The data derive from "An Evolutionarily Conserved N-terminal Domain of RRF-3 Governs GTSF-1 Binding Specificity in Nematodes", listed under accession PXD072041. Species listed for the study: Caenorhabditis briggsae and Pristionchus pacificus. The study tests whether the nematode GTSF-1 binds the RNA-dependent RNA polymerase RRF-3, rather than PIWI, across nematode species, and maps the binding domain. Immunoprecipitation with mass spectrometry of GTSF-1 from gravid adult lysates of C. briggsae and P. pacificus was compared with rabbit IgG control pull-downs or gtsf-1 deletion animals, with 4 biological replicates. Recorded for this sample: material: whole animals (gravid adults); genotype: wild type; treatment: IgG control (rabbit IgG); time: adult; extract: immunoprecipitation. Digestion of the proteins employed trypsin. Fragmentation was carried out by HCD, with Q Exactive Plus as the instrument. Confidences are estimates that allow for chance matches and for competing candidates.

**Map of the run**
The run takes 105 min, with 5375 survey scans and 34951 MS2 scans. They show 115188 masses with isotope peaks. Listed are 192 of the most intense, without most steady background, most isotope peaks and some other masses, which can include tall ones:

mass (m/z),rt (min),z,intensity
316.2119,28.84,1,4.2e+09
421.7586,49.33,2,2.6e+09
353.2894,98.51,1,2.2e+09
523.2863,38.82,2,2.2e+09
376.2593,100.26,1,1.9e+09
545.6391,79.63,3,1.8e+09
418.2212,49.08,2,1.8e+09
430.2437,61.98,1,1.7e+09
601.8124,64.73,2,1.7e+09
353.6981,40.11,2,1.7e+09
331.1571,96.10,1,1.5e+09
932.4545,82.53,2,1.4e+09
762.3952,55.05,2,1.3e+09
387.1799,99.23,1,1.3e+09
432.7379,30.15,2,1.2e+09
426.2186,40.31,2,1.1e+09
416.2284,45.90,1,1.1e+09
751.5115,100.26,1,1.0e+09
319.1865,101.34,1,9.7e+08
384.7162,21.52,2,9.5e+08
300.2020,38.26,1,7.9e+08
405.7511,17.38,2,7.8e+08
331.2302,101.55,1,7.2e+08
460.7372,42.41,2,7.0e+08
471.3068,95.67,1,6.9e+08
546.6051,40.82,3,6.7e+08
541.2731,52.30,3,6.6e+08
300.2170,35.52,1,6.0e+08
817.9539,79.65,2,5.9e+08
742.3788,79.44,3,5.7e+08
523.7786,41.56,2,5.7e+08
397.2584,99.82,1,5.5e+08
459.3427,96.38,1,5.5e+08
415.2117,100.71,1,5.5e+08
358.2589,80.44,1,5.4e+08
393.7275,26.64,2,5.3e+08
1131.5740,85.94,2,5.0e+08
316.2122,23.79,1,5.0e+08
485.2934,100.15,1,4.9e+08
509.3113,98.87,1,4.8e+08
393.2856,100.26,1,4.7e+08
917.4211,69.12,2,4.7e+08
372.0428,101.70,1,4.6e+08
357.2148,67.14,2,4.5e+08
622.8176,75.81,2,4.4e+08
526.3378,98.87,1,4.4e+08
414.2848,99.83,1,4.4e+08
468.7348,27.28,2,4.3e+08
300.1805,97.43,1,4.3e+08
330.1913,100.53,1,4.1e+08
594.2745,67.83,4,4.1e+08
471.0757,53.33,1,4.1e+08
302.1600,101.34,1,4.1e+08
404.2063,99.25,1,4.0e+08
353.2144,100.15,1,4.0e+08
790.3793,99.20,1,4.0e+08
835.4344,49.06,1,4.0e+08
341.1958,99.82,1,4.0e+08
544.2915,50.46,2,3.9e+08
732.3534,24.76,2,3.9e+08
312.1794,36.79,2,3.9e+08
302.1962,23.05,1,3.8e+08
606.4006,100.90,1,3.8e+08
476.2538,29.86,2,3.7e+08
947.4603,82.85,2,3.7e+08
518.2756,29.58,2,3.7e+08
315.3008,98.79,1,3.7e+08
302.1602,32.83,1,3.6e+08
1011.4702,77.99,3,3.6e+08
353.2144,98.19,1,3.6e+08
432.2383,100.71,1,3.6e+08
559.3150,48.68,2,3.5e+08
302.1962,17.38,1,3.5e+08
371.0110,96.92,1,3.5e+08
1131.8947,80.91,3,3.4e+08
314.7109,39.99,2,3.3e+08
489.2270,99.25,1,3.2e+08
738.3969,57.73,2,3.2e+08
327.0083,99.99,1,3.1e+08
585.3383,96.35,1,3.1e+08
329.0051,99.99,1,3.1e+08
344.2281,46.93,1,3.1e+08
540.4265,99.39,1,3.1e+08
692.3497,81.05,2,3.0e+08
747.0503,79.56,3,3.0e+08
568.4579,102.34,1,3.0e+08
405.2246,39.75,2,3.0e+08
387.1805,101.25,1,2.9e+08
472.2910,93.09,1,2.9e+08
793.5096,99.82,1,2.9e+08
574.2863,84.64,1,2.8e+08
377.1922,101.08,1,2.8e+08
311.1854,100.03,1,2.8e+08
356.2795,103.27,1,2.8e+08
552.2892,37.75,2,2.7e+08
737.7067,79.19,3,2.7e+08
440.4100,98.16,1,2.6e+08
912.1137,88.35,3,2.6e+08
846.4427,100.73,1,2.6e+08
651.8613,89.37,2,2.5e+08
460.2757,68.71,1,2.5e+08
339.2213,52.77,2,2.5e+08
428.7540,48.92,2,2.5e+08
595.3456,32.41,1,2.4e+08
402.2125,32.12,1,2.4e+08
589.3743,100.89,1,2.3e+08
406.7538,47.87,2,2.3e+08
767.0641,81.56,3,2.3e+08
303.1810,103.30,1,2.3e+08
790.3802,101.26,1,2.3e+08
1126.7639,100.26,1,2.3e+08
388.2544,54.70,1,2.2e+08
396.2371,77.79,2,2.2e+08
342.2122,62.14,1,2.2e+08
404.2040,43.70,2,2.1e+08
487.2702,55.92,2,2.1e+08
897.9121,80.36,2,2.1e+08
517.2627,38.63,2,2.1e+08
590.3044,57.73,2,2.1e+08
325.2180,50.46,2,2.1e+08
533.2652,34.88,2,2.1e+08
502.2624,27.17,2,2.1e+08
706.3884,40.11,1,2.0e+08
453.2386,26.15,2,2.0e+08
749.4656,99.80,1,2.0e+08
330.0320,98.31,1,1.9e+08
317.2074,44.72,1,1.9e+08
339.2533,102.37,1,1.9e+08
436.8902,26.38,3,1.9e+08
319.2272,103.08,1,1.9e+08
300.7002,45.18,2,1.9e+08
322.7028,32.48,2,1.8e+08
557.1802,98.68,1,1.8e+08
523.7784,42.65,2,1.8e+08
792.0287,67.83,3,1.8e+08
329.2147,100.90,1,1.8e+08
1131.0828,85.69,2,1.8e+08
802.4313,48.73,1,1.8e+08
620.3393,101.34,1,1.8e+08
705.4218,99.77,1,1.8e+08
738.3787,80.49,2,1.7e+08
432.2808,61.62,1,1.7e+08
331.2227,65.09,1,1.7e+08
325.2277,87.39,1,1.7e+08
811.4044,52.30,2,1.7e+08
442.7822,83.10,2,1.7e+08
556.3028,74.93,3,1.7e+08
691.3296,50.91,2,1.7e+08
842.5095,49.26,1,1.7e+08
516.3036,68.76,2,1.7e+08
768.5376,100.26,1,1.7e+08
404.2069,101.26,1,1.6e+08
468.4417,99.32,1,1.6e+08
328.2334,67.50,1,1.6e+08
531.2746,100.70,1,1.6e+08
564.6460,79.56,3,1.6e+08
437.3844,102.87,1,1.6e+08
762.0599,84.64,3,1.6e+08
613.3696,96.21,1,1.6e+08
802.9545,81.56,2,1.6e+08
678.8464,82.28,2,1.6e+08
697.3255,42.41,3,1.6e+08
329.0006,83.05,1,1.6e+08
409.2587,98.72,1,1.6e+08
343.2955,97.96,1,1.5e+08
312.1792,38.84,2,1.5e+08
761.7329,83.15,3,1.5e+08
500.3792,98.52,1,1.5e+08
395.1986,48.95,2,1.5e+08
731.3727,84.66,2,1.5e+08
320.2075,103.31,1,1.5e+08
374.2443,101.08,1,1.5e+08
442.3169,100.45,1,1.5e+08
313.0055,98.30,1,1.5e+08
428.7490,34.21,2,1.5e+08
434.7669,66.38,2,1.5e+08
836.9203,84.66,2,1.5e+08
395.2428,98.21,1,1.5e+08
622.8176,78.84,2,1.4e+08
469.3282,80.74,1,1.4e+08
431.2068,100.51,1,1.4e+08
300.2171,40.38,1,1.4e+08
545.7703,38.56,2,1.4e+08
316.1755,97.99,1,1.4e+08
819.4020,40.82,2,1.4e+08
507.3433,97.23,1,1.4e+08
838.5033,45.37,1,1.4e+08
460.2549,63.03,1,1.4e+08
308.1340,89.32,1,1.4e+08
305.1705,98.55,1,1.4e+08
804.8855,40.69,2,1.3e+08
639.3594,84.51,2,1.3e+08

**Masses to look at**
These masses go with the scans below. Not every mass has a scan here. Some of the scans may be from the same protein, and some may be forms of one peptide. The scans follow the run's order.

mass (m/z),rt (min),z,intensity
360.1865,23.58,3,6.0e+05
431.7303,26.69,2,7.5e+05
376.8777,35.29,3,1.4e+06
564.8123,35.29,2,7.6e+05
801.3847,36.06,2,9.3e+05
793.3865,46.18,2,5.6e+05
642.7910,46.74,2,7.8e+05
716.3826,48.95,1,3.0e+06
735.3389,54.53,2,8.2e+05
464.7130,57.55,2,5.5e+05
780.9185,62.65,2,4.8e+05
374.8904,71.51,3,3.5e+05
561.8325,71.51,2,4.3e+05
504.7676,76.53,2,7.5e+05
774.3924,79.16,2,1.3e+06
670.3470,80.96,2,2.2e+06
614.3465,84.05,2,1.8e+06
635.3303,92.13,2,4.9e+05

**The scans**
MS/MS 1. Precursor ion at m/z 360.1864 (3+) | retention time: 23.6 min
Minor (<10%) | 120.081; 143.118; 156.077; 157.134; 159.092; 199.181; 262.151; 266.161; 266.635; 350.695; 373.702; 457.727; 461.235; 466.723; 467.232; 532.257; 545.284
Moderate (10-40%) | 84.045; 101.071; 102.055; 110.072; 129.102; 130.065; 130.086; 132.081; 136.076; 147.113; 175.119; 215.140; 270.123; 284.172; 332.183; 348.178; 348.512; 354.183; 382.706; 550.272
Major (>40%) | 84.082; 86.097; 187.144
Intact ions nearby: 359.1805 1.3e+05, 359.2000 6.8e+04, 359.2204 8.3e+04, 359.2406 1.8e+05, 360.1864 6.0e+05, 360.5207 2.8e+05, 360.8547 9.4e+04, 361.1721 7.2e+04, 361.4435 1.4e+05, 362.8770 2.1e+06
Fragment matches:
immonium E-H2O: 84.045
immonium K-NH3: 84.082
immonium L/I: 86.097
a1: 101.071
immonium E: 102.055
immonium H: 110.072
y1-H2O: 129.102
y1-NH3: 130.086
y1: 147.113
immonium W: 159.092
internal-TI-CO: 187.144
internal-TI: 215.140
y2-H2O: 266.161
y4-H2O^2: 266.635
y2: 284.172
y5^2: 332.183
precursor-H2O^3: 354.183
y6-H2O^2: 373.702
y6^2: 382.706
b7^2: 466.723
y7-NH3^2: 467.232
y4: 550.272
Rank 1: QWTIEHHK
P(correct): 0.99

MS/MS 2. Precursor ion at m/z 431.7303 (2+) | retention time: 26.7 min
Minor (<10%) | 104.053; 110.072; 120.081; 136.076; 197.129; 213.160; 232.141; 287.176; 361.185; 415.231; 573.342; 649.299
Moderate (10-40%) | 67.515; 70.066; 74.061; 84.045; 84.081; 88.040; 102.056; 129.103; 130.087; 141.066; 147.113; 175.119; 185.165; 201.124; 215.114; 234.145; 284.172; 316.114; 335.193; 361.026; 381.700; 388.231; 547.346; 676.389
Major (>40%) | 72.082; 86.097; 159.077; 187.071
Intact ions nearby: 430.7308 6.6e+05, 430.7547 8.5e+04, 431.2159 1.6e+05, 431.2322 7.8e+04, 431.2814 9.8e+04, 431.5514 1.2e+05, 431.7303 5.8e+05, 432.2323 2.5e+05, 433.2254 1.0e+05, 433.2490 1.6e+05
Fragment matches:
immonium V: 72.082
immonium T: 74.061
immonium E-H2O: 84.045
immonium K-NH3: 84.081
immonium L/I: 86.097
a1: 88.040
immonium E: 102.056
y1-H2O: 129.103
y1-NH3: 130.087
y1: 147.113
a2: 159.077
internal-IV-CO: 185.165
b2: 187.071
internal-VT: 201.124
internal-IV: 213.160
y2: 234.145
b3: 316.114
y3: 335.193
y5: 547.346
y6: 676.389
Rank 1: DAEIVTSK
P(correct): 0.75

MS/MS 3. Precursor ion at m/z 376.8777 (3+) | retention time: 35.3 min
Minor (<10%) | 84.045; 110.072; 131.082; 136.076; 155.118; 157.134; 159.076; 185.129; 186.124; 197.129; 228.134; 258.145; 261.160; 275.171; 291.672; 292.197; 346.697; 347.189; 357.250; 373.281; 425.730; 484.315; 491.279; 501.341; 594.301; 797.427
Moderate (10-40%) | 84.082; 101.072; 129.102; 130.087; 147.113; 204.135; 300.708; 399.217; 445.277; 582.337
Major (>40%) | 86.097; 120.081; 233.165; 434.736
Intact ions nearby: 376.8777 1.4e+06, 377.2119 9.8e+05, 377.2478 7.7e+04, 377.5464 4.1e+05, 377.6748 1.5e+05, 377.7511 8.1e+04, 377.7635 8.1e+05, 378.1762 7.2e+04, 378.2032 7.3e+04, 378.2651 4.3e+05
Fragment matches:
immonium Q-NH3: 84.045
immonium K-NH3: 84.082
immonium L/I: 86.097
immonium Q: 101.072
immonium H: 110.072
immonium F: 120.081
y1-H2O: 129.102
y1-NH3: 130.087
internal-AS-CO: 131.082
y1: 147.113
internal-IA-CO: 157.134
internal-AS: 159.076
internal-IA: 185.129
y2-H2O: 186.124
y2: 204.135
a2: 233.165
y3-NH3: 258.145
b2: 261.160
y3: 275.171
y6^2: 291.672
y7-NH3^2: 347.189
y8^2: 399.217
y9-H2O^2: 425.730
y9^2: 434.736
y5: 445.277
y10^2: 491.279
y6: 582.337
y8: 797.427
Rank 1: FIASQHGLAGK
P(correct): 0.99

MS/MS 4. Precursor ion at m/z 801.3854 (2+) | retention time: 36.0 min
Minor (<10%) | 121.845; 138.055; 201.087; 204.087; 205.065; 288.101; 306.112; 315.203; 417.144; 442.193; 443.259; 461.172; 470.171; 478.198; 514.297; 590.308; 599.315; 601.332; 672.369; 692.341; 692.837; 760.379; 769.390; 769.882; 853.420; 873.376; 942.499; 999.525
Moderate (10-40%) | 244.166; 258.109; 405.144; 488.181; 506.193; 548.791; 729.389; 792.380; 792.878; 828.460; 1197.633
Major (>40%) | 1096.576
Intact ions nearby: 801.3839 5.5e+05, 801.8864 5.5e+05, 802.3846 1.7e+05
Fragment matches:
b2: 201.087
internal-GM[Oxidation]: 205.065
y2: 244.166
b3: 258.109
internal-GM[Oxidation]T-H2O: 288.101
internal-GM[Oxidation]T: 306.112
y3: 315.203
b4: 405.144
b5-CH4SO: 442.193
y5: 443.259
a5: 478.198
b5-H2O: 488.181
b5: 506.193
y6: 514.297
y13^2: 548.791
y14-H2O^2: 590.308
y14^2: 599.315
y7: 601.332
y8: 672.369
y16-H2O^2: 692.341
y16-NH3^2: 692.837
y9: 729.389
precursor-H2O^2: 792.380
precursor-NH3^2: 792.878
y10: 828.460
b9: 873.376
y11: 942.499
y12: 999.525
y13: 1096.576
y14: 1197.633
Rank 1: AEGM[Oxidation]TPGNVGASAGAAPK
P(correct): 0.99

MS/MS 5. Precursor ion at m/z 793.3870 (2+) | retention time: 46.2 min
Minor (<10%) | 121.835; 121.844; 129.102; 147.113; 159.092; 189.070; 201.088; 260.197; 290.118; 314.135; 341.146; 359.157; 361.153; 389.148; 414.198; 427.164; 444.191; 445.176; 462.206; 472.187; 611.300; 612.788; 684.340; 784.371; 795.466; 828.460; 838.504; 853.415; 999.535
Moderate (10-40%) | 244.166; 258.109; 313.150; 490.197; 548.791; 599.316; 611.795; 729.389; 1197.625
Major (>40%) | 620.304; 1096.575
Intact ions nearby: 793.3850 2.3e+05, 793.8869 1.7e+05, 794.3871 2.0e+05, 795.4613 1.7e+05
Relative to scan 4, this peptide measures about 16.00 Da lighter. Recurring here: scan 4's b3, y2, y9, y10, y13, y13^2, y14 and y14^2. Moved by the same mass: that scan's b4 to 389.148, b5 to 490.197.
Fragment matches:
y1-H2O: 129.102
y1: 147.113
internal-GM: 189.070
b2: 201.088
y2: 244.166
b3: 258.109
internal-GMT: 290.118
a4: 361.153
b4: 389.148
b5-H2O: 472.187
b5: 490.197
y13^2: 548.791
y14^2: 599.316
y16-H2O^2: 684.340
y9: 729.389
y10: 828.460
y13: 1096.575
y14: 1197.625
Rank 1: AEGMTPGNVGASAGAAPK
P(correct): 0.99

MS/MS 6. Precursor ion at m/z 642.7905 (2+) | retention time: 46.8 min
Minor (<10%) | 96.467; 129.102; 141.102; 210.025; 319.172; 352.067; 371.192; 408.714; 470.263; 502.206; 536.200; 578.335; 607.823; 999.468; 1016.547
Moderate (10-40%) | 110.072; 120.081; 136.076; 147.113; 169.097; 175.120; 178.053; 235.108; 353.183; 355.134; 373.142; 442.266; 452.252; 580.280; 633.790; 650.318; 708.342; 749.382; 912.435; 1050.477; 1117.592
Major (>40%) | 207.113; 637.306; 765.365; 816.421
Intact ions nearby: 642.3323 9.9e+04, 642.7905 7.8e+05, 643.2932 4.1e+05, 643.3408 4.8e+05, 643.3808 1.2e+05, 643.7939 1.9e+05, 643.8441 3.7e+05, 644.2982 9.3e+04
Fragment matches:
y1-H2O: 129.102
immonium Y: 136.076
y1: 147.113
a2: 207.113
b2: 235.108
b5: 536.200
precursor-H2O^2: 633.790
y6: 650.318
y7: 749.382
y10: 1050.477
Rank 1: AYDDAVGEVM[Oxidation]AK
P(correct): 0.90
Looks chimeric with: APTTVPTSNELR (2+), giving b2 169.097, y1 175.120, b4 371.192, b5 470.263, y7 816.421, y10 1117.592

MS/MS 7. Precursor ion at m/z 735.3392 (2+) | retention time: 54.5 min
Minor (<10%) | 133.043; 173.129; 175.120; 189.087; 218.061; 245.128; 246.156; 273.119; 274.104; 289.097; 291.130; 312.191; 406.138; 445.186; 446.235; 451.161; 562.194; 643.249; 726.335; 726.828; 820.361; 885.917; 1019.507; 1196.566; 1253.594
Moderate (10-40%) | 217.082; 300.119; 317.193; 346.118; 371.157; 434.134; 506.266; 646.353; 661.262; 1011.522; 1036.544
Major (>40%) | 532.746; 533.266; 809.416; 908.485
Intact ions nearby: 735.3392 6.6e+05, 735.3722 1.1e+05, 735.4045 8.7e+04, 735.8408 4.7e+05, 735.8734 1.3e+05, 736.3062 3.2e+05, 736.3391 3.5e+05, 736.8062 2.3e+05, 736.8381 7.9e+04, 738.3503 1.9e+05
Fragment matches:
immonium C(cam): 133.043
y1: 175.120
a2: 189.087
b2: 217.082
internal-GC[Carbamidomethyl]: 218.061
y2: 246.156
b3: 274.104
internal-C[Carbamidomethyl]Q: 289.097
y3: 317.193
internal-GC[Carbamidomethyl]Q: 346.118
a4: 406.138
b4: 434.134
internal-GC[Carbamidomethyl]QV: 445.186
y4: 446.235
y5: 533.266
b5: 562.194
b6-H2O: 643.249
y6: 646.353
b6: 661.262
precursor-H2O^2: 726.335
precursor-NH3^2: 726.828
y7: 809.416
y8: 908.485
y9: 1036.544
y10: 1196.566
y11: 1253.594
Rank 1: TDGC[Carbamidomethyl]QVYLSEAAR
P(correct): 0.99

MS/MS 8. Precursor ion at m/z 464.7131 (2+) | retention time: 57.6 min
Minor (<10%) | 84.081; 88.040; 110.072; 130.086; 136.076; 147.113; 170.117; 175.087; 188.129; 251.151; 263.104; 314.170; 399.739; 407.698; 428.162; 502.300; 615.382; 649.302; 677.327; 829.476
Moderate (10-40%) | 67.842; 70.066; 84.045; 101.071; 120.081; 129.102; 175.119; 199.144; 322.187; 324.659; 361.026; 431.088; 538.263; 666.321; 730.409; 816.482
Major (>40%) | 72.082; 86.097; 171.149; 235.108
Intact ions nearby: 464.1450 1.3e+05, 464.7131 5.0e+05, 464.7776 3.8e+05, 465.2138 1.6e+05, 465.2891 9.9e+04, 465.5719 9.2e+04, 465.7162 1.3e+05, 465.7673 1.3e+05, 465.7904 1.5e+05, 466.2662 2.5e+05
Fragment matches:
immonium E-H2O: 84.045
a1: 88.040
immonium Q: 101.071
immonium F: 120.081
y1: 175.119
a2: 235.108
b2: 263.104
y2: 322.187
y5-H2O^2: 324.659
y4: 538.263
y5: 666.321
Rank 1: DFQSEFR
P(correct): 0.70

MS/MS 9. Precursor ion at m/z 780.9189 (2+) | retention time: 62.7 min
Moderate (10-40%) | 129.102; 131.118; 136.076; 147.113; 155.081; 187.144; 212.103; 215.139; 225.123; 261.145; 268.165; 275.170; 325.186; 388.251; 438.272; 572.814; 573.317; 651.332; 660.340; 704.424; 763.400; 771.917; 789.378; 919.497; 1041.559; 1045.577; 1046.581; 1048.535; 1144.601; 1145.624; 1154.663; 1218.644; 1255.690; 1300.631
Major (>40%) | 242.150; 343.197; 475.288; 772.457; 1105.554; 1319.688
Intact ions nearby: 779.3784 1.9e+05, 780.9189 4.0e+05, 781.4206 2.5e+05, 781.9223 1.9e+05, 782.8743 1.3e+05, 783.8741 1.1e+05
Fragment matches:
y1-H2O: 129.102
y1: 147.113
internal-TL-CO: 187.144
internal-TL: 215.139
b2-NH3: 225.123
b2: 242.150
y2: 275.170
b3-H2O: 325.186
b3: 343.197
y3: 388.251
b4-H2O: 438.272
y4: 475.288
y12^2: 660.340
precursor-H2O^2: 771.917
y7: 772.457
b7: 789.378
y8: 919.497
y10-CH4SO: 1041.559
y9: 1048.535
y10: 1105.554
y11: 1218.644
y12-CH4SO: 1255.690
y12: 1319.688
Rank 1: IQTLGEM[Oxidation]PTVSIQK
P(correct): 0.99

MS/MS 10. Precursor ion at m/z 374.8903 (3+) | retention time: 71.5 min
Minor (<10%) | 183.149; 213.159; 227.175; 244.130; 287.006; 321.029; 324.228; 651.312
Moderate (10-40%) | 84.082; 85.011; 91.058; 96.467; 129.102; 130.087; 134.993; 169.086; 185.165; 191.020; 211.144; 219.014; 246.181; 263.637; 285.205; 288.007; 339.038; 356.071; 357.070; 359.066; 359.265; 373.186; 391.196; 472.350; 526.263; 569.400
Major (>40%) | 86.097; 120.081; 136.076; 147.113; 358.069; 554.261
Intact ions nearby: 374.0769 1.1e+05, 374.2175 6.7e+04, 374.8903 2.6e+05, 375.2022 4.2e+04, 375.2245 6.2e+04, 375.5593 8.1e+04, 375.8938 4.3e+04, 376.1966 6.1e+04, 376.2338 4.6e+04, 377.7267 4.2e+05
Fragment matches:
immonium K-NH3: 84.082
immonium L/I: 86.097
immonium F: 120.081
y1-H2O: 129.102
y1-NH3: 130.087
immonium Y: 136.076
y1: 147.113
internal-PL-CO: 183.149
internal-IV-CO: 185.165
internal-PL: 211.144
internal-IV: 213.159
internal-LI: 227.175
b2: 244.130
y2: 246.181
y5^2: 285.205
internal-PLI: 324.228
y3: 359.265
b3-H2O: 373.186
b3: 391.196
y4: 472.350
a4: 526.263
b4: 554.261
y5: 569.400
b5: 651.312
Rank 1: DKFYPLIVK
P(correct): 0.99

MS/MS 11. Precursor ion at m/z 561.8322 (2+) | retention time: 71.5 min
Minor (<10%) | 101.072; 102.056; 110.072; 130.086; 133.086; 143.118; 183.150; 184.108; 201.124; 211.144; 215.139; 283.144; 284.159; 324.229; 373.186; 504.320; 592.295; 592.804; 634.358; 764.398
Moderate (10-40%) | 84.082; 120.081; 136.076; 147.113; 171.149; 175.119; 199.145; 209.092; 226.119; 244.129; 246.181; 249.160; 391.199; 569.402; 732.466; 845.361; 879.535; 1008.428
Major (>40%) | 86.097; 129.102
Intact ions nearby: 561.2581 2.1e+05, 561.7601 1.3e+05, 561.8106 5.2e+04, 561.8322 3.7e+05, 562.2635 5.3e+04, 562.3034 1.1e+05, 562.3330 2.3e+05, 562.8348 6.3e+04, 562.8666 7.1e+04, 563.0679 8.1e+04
Same neutral mass as scan 10, at another charge and at about the same time. The peaks in common include that scan's b2, b3, y1, y2 and y5.
Fragment matches:
immonium K-NH3: 84.082
immonium L/I: 86.097
immonium F: 120.081
y1-H2O: 129.102
y1-NH3: 130.086
immonium Y: 136.076
y1: 147.113
internal-PL-CO: 183.150
internal-PL: 211.144
b2-H2O: 226.119
b2: 244.129
y2: 246.181
internal-PLI: 324.229
b3-H2O: 373.186
b3: 391.199
y8^2: 504.320
y5: 569.402
y6: 732.466
b6: 764.398
y7: 879.535
Rank 1: DKFYPLIVK
P(correct): 0.99

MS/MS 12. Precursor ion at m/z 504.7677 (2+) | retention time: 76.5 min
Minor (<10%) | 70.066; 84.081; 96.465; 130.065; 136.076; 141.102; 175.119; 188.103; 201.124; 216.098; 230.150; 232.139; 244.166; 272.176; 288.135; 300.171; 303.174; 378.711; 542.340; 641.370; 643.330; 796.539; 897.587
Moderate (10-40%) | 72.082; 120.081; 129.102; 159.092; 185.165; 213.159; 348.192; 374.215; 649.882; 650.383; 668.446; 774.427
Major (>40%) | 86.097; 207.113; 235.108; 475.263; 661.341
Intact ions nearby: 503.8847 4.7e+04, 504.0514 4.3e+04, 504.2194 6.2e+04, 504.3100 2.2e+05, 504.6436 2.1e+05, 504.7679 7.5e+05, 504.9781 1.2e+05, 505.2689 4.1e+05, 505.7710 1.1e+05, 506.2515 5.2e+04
Fragment matches:
immonium L/I: 86.097
immonium F: 120.081
immonium W: 159.092
y1: 175.119
a2: 207.113
y2: 232.139
b2: 235.108
internal-LW-CO: 272.176
internal-WT: 288.135
internal-LW: 300.171
y3: 303.174
b3: 348.192
y4: 374.215
y7-H2O^2: 378.711
y5: 475.263
y6-H2O: 643.330
y6: 661.341
y7: 774.427
Rank 1: SFLWTAAGR
P(correct): 0.99

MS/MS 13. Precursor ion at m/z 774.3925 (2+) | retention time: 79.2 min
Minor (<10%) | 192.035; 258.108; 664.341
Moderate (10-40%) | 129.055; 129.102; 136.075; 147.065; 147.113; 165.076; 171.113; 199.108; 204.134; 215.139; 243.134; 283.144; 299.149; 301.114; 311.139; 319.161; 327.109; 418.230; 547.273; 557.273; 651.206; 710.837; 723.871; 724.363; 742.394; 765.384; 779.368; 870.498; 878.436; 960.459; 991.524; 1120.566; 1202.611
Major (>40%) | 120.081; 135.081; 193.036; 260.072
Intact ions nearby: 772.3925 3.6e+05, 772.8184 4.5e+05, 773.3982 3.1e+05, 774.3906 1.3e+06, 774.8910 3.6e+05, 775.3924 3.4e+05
Fragment matches:
immonium F: 120.081
y1-H2O: 129.102
y1: 147.113
a2: 171.113
b2: 199.108
y2: 204.134
y3: 319.161
y4: 418.230
y5: 547.273
y13^2: 723.871
precursor-CH4SO^2: 742.394
precursor-H2O^2: 765.384
y8: 870.498
y11: 1202.611
Rank 1: TPFGQM[Oxidation]PLLEVDGK
P(correct): 0.99

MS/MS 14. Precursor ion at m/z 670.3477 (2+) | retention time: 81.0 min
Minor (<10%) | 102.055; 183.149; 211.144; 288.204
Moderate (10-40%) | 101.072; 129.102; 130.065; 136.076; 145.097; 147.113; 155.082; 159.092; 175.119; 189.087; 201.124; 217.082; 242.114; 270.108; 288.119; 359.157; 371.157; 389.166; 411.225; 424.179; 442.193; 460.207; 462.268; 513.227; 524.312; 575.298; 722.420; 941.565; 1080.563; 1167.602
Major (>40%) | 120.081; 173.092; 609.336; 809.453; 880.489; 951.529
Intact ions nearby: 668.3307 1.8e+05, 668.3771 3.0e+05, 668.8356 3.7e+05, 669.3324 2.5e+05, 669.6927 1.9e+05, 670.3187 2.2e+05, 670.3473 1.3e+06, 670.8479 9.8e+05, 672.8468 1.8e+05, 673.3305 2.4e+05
Fragment matches:
immonium E: 102.055
immonium F: 120.081
a2: 145.097
b2-H2O: 155.082
b2: 173.092
y1: 175.119
internal-TS: 189.087
internal-SI: 201.124
internal-SE: 217.082
b3-H2O: 242.114
internal-SEA-H2O: 270.108
internal-SEA: 288.119
y2: 288.204
internal-SEAA: 359.157
b4-H2O: 371.157
b4: 389.166
b5-H2O: 442.193
b5: 460.207
y4: 462.268
b6-H2O: 513.227
y11-H2O^2: 575.298
y5: 609.336
y6: 722.420
y7: 809.453
y8: 880.489
y9: 951.529
y10: 1080.563
y11: 1167.602
Rank 1: ATSEAASIFSSLR
P(correct): 0.99

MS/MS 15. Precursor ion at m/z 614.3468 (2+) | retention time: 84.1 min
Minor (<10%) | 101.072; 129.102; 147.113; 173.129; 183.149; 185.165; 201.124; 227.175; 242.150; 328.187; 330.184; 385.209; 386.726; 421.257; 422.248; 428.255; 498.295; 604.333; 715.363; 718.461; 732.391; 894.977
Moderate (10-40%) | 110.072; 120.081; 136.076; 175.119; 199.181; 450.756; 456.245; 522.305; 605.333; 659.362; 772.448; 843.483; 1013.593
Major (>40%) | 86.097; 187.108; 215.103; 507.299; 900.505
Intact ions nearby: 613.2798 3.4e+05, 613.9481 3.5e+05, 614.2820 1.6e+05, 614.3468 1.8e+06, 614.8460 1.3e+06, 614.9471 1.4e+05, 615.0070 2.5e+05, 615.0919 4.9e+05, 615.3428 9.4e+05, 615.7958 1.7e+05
Fragment matches:
immonium L/I: 86.097
immonium H: 110.072
immonium F: 120.081
y1: 175.119
a2: 187.108
b2: 215.103
internal-LGA: 242.150
b3: 328.187
y5^2: 330.184
b4: 385.209
y6^2: 386.726
y3: 421.257
y7^2: 422.248
y8^2: 450.756
b5: 456.245
y9-H2O^2: 498.295
y9^2: 507.299
y4: 522.305
y5: 659.362
y6: 772.448
y7: 843.483
y8: 900.505
y9: 1013.593
Rank 1: DVLGALHTFVR
P(correct): 0.99

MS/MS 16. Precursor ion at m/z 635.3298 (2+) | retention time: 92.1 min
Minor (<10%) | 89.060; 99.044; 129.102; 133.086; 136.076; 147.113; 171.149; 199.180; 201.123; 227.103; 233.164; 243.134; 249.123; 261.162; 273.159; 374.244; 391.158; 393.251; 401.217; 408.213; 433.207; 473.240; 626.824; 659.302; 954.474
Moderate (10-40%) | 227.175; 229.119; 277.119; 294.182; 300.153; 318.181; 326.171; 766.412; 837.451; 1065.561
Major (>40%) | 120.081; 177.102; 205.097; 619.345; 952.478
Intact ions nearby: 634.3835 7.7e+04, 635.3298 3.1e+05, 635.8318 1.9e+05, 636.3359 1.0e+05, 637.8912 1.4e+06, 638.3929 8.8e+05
Fragment matches:
immonium F: 120.081
y1-H2O: 129.102
y1: 147.113
a2: 177.102
internal-LD-CO: 201.123
b2: 205.097
internal-PE: 227.103
internal-LD: 229.119
internal-FL-CO: 233.164
internal-FL: 261.162
y2: 294.182
internal-LDA: 300.153
b3: 318.181
internal-PEV: 326.171
y3: 393.251
b4: 433.207
internal-FPEV: 473.240
y5: 619.345
y6: 766.412
y7: 837.451
y8: 952.478
y9: 1065.561
Rank 1: GFLDAFPEVFK
P(correct): 0.99

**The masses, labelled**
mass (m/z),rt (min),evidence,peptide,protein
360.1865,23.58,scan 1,QWTIEHHK,Adenylyl cyclase-associated protein (A0A2A6C6V5)
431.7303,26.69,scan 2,DAEIVTSK (uncertain),"Adenylyl cyclase-associated protein (A0A2A6C6V5), if the peptide is right"
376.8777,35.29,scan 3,FIASQHGLAGK,Glutathione S-transferase (A0A2A6B6X0)
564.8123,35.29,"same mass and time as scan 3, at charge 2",FIASQHGLAGK,Glutathione S-transferase (A0A2A6B6X0)
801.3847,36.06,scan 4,AEGM[Oxidation]TPGNVGASAGAAPK,Adenylyl cyclase-associated protein (A0A2A6C6V5)
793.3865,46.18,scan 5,AEGMTPGNVGASAGAAPK,Adenylyl cyclase-associated protein (A0A2A6C6V5)
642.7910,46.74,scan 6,AYDDAVGEVM[Oxidation]AK,Adenylyl cyclase-associated protein (A0A2A6C6V5)
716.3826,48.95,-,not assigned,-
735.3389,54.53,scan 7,TDGC[Carbamidomethyl]QVYLSEAAR,Adenylyl cyclase-associated protein (A0A2A6C6V5)
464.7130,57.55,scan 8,DFQSEFR (uncertain),"Glutathione S-transferase (A0A2A6B6X0), if the peptide is right"
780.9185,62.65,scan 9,IQTLGEM[Oxidation]PTVSIQK,Adenylyl cyclase-associated protein (A0A2A6C6V5)
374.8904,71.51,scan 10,DKFYPLIVK,Glutathione S-transferase (A0A2A6B6X0)
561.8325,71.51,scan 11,DKFYPLIVK,Glutathione S-transferase (A0A2A6B6X0)
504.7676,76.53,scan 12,SFLWTAAGR,Adenylyl cyclase-associated protein (A0A2A6C6V5)
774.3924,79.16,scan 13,TPFGQM[Oxidation]PLLEVDGK,Glutathione S-transferase (A0A2A6B6X0)
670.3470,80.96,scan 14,ATSEAASIFSSLR,Adenylyl cyclase-associated protein (A0A2A6C6V5)
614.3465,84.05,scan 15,DVLGALHTFVR,Adenylyl cyclase-associated protein (A0A2A6C6V5)
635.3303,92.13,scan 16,GFLDAFPEVFK,Glutathione S-transferase (A0A2A6B6X0)

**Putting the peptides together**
- Scans 1, 4, 5, 6, 7, 9, 12, 14 and 15: 8 peptides of Adenylyl cyclase-associated protein (WBGene00273298, A0A2A6C6V5, Pristionchus pacificus). These scans cover residues 670-681, 696-717, 830-840, 942-959, 982-989 and 1053-1079 of its 1128 residues. Scan 2 may belong here too.
- Scans 3, 10, 11, 13 and 16: 4 peptides of Glutathione S-transferase (WBGene00099367, A0A2A6B6X0, Pristionchus pacificus). These scans cover residues 259-267, 402-415, 426-436 and 529-539 of its 892 residues. Scan 8 may belong here too.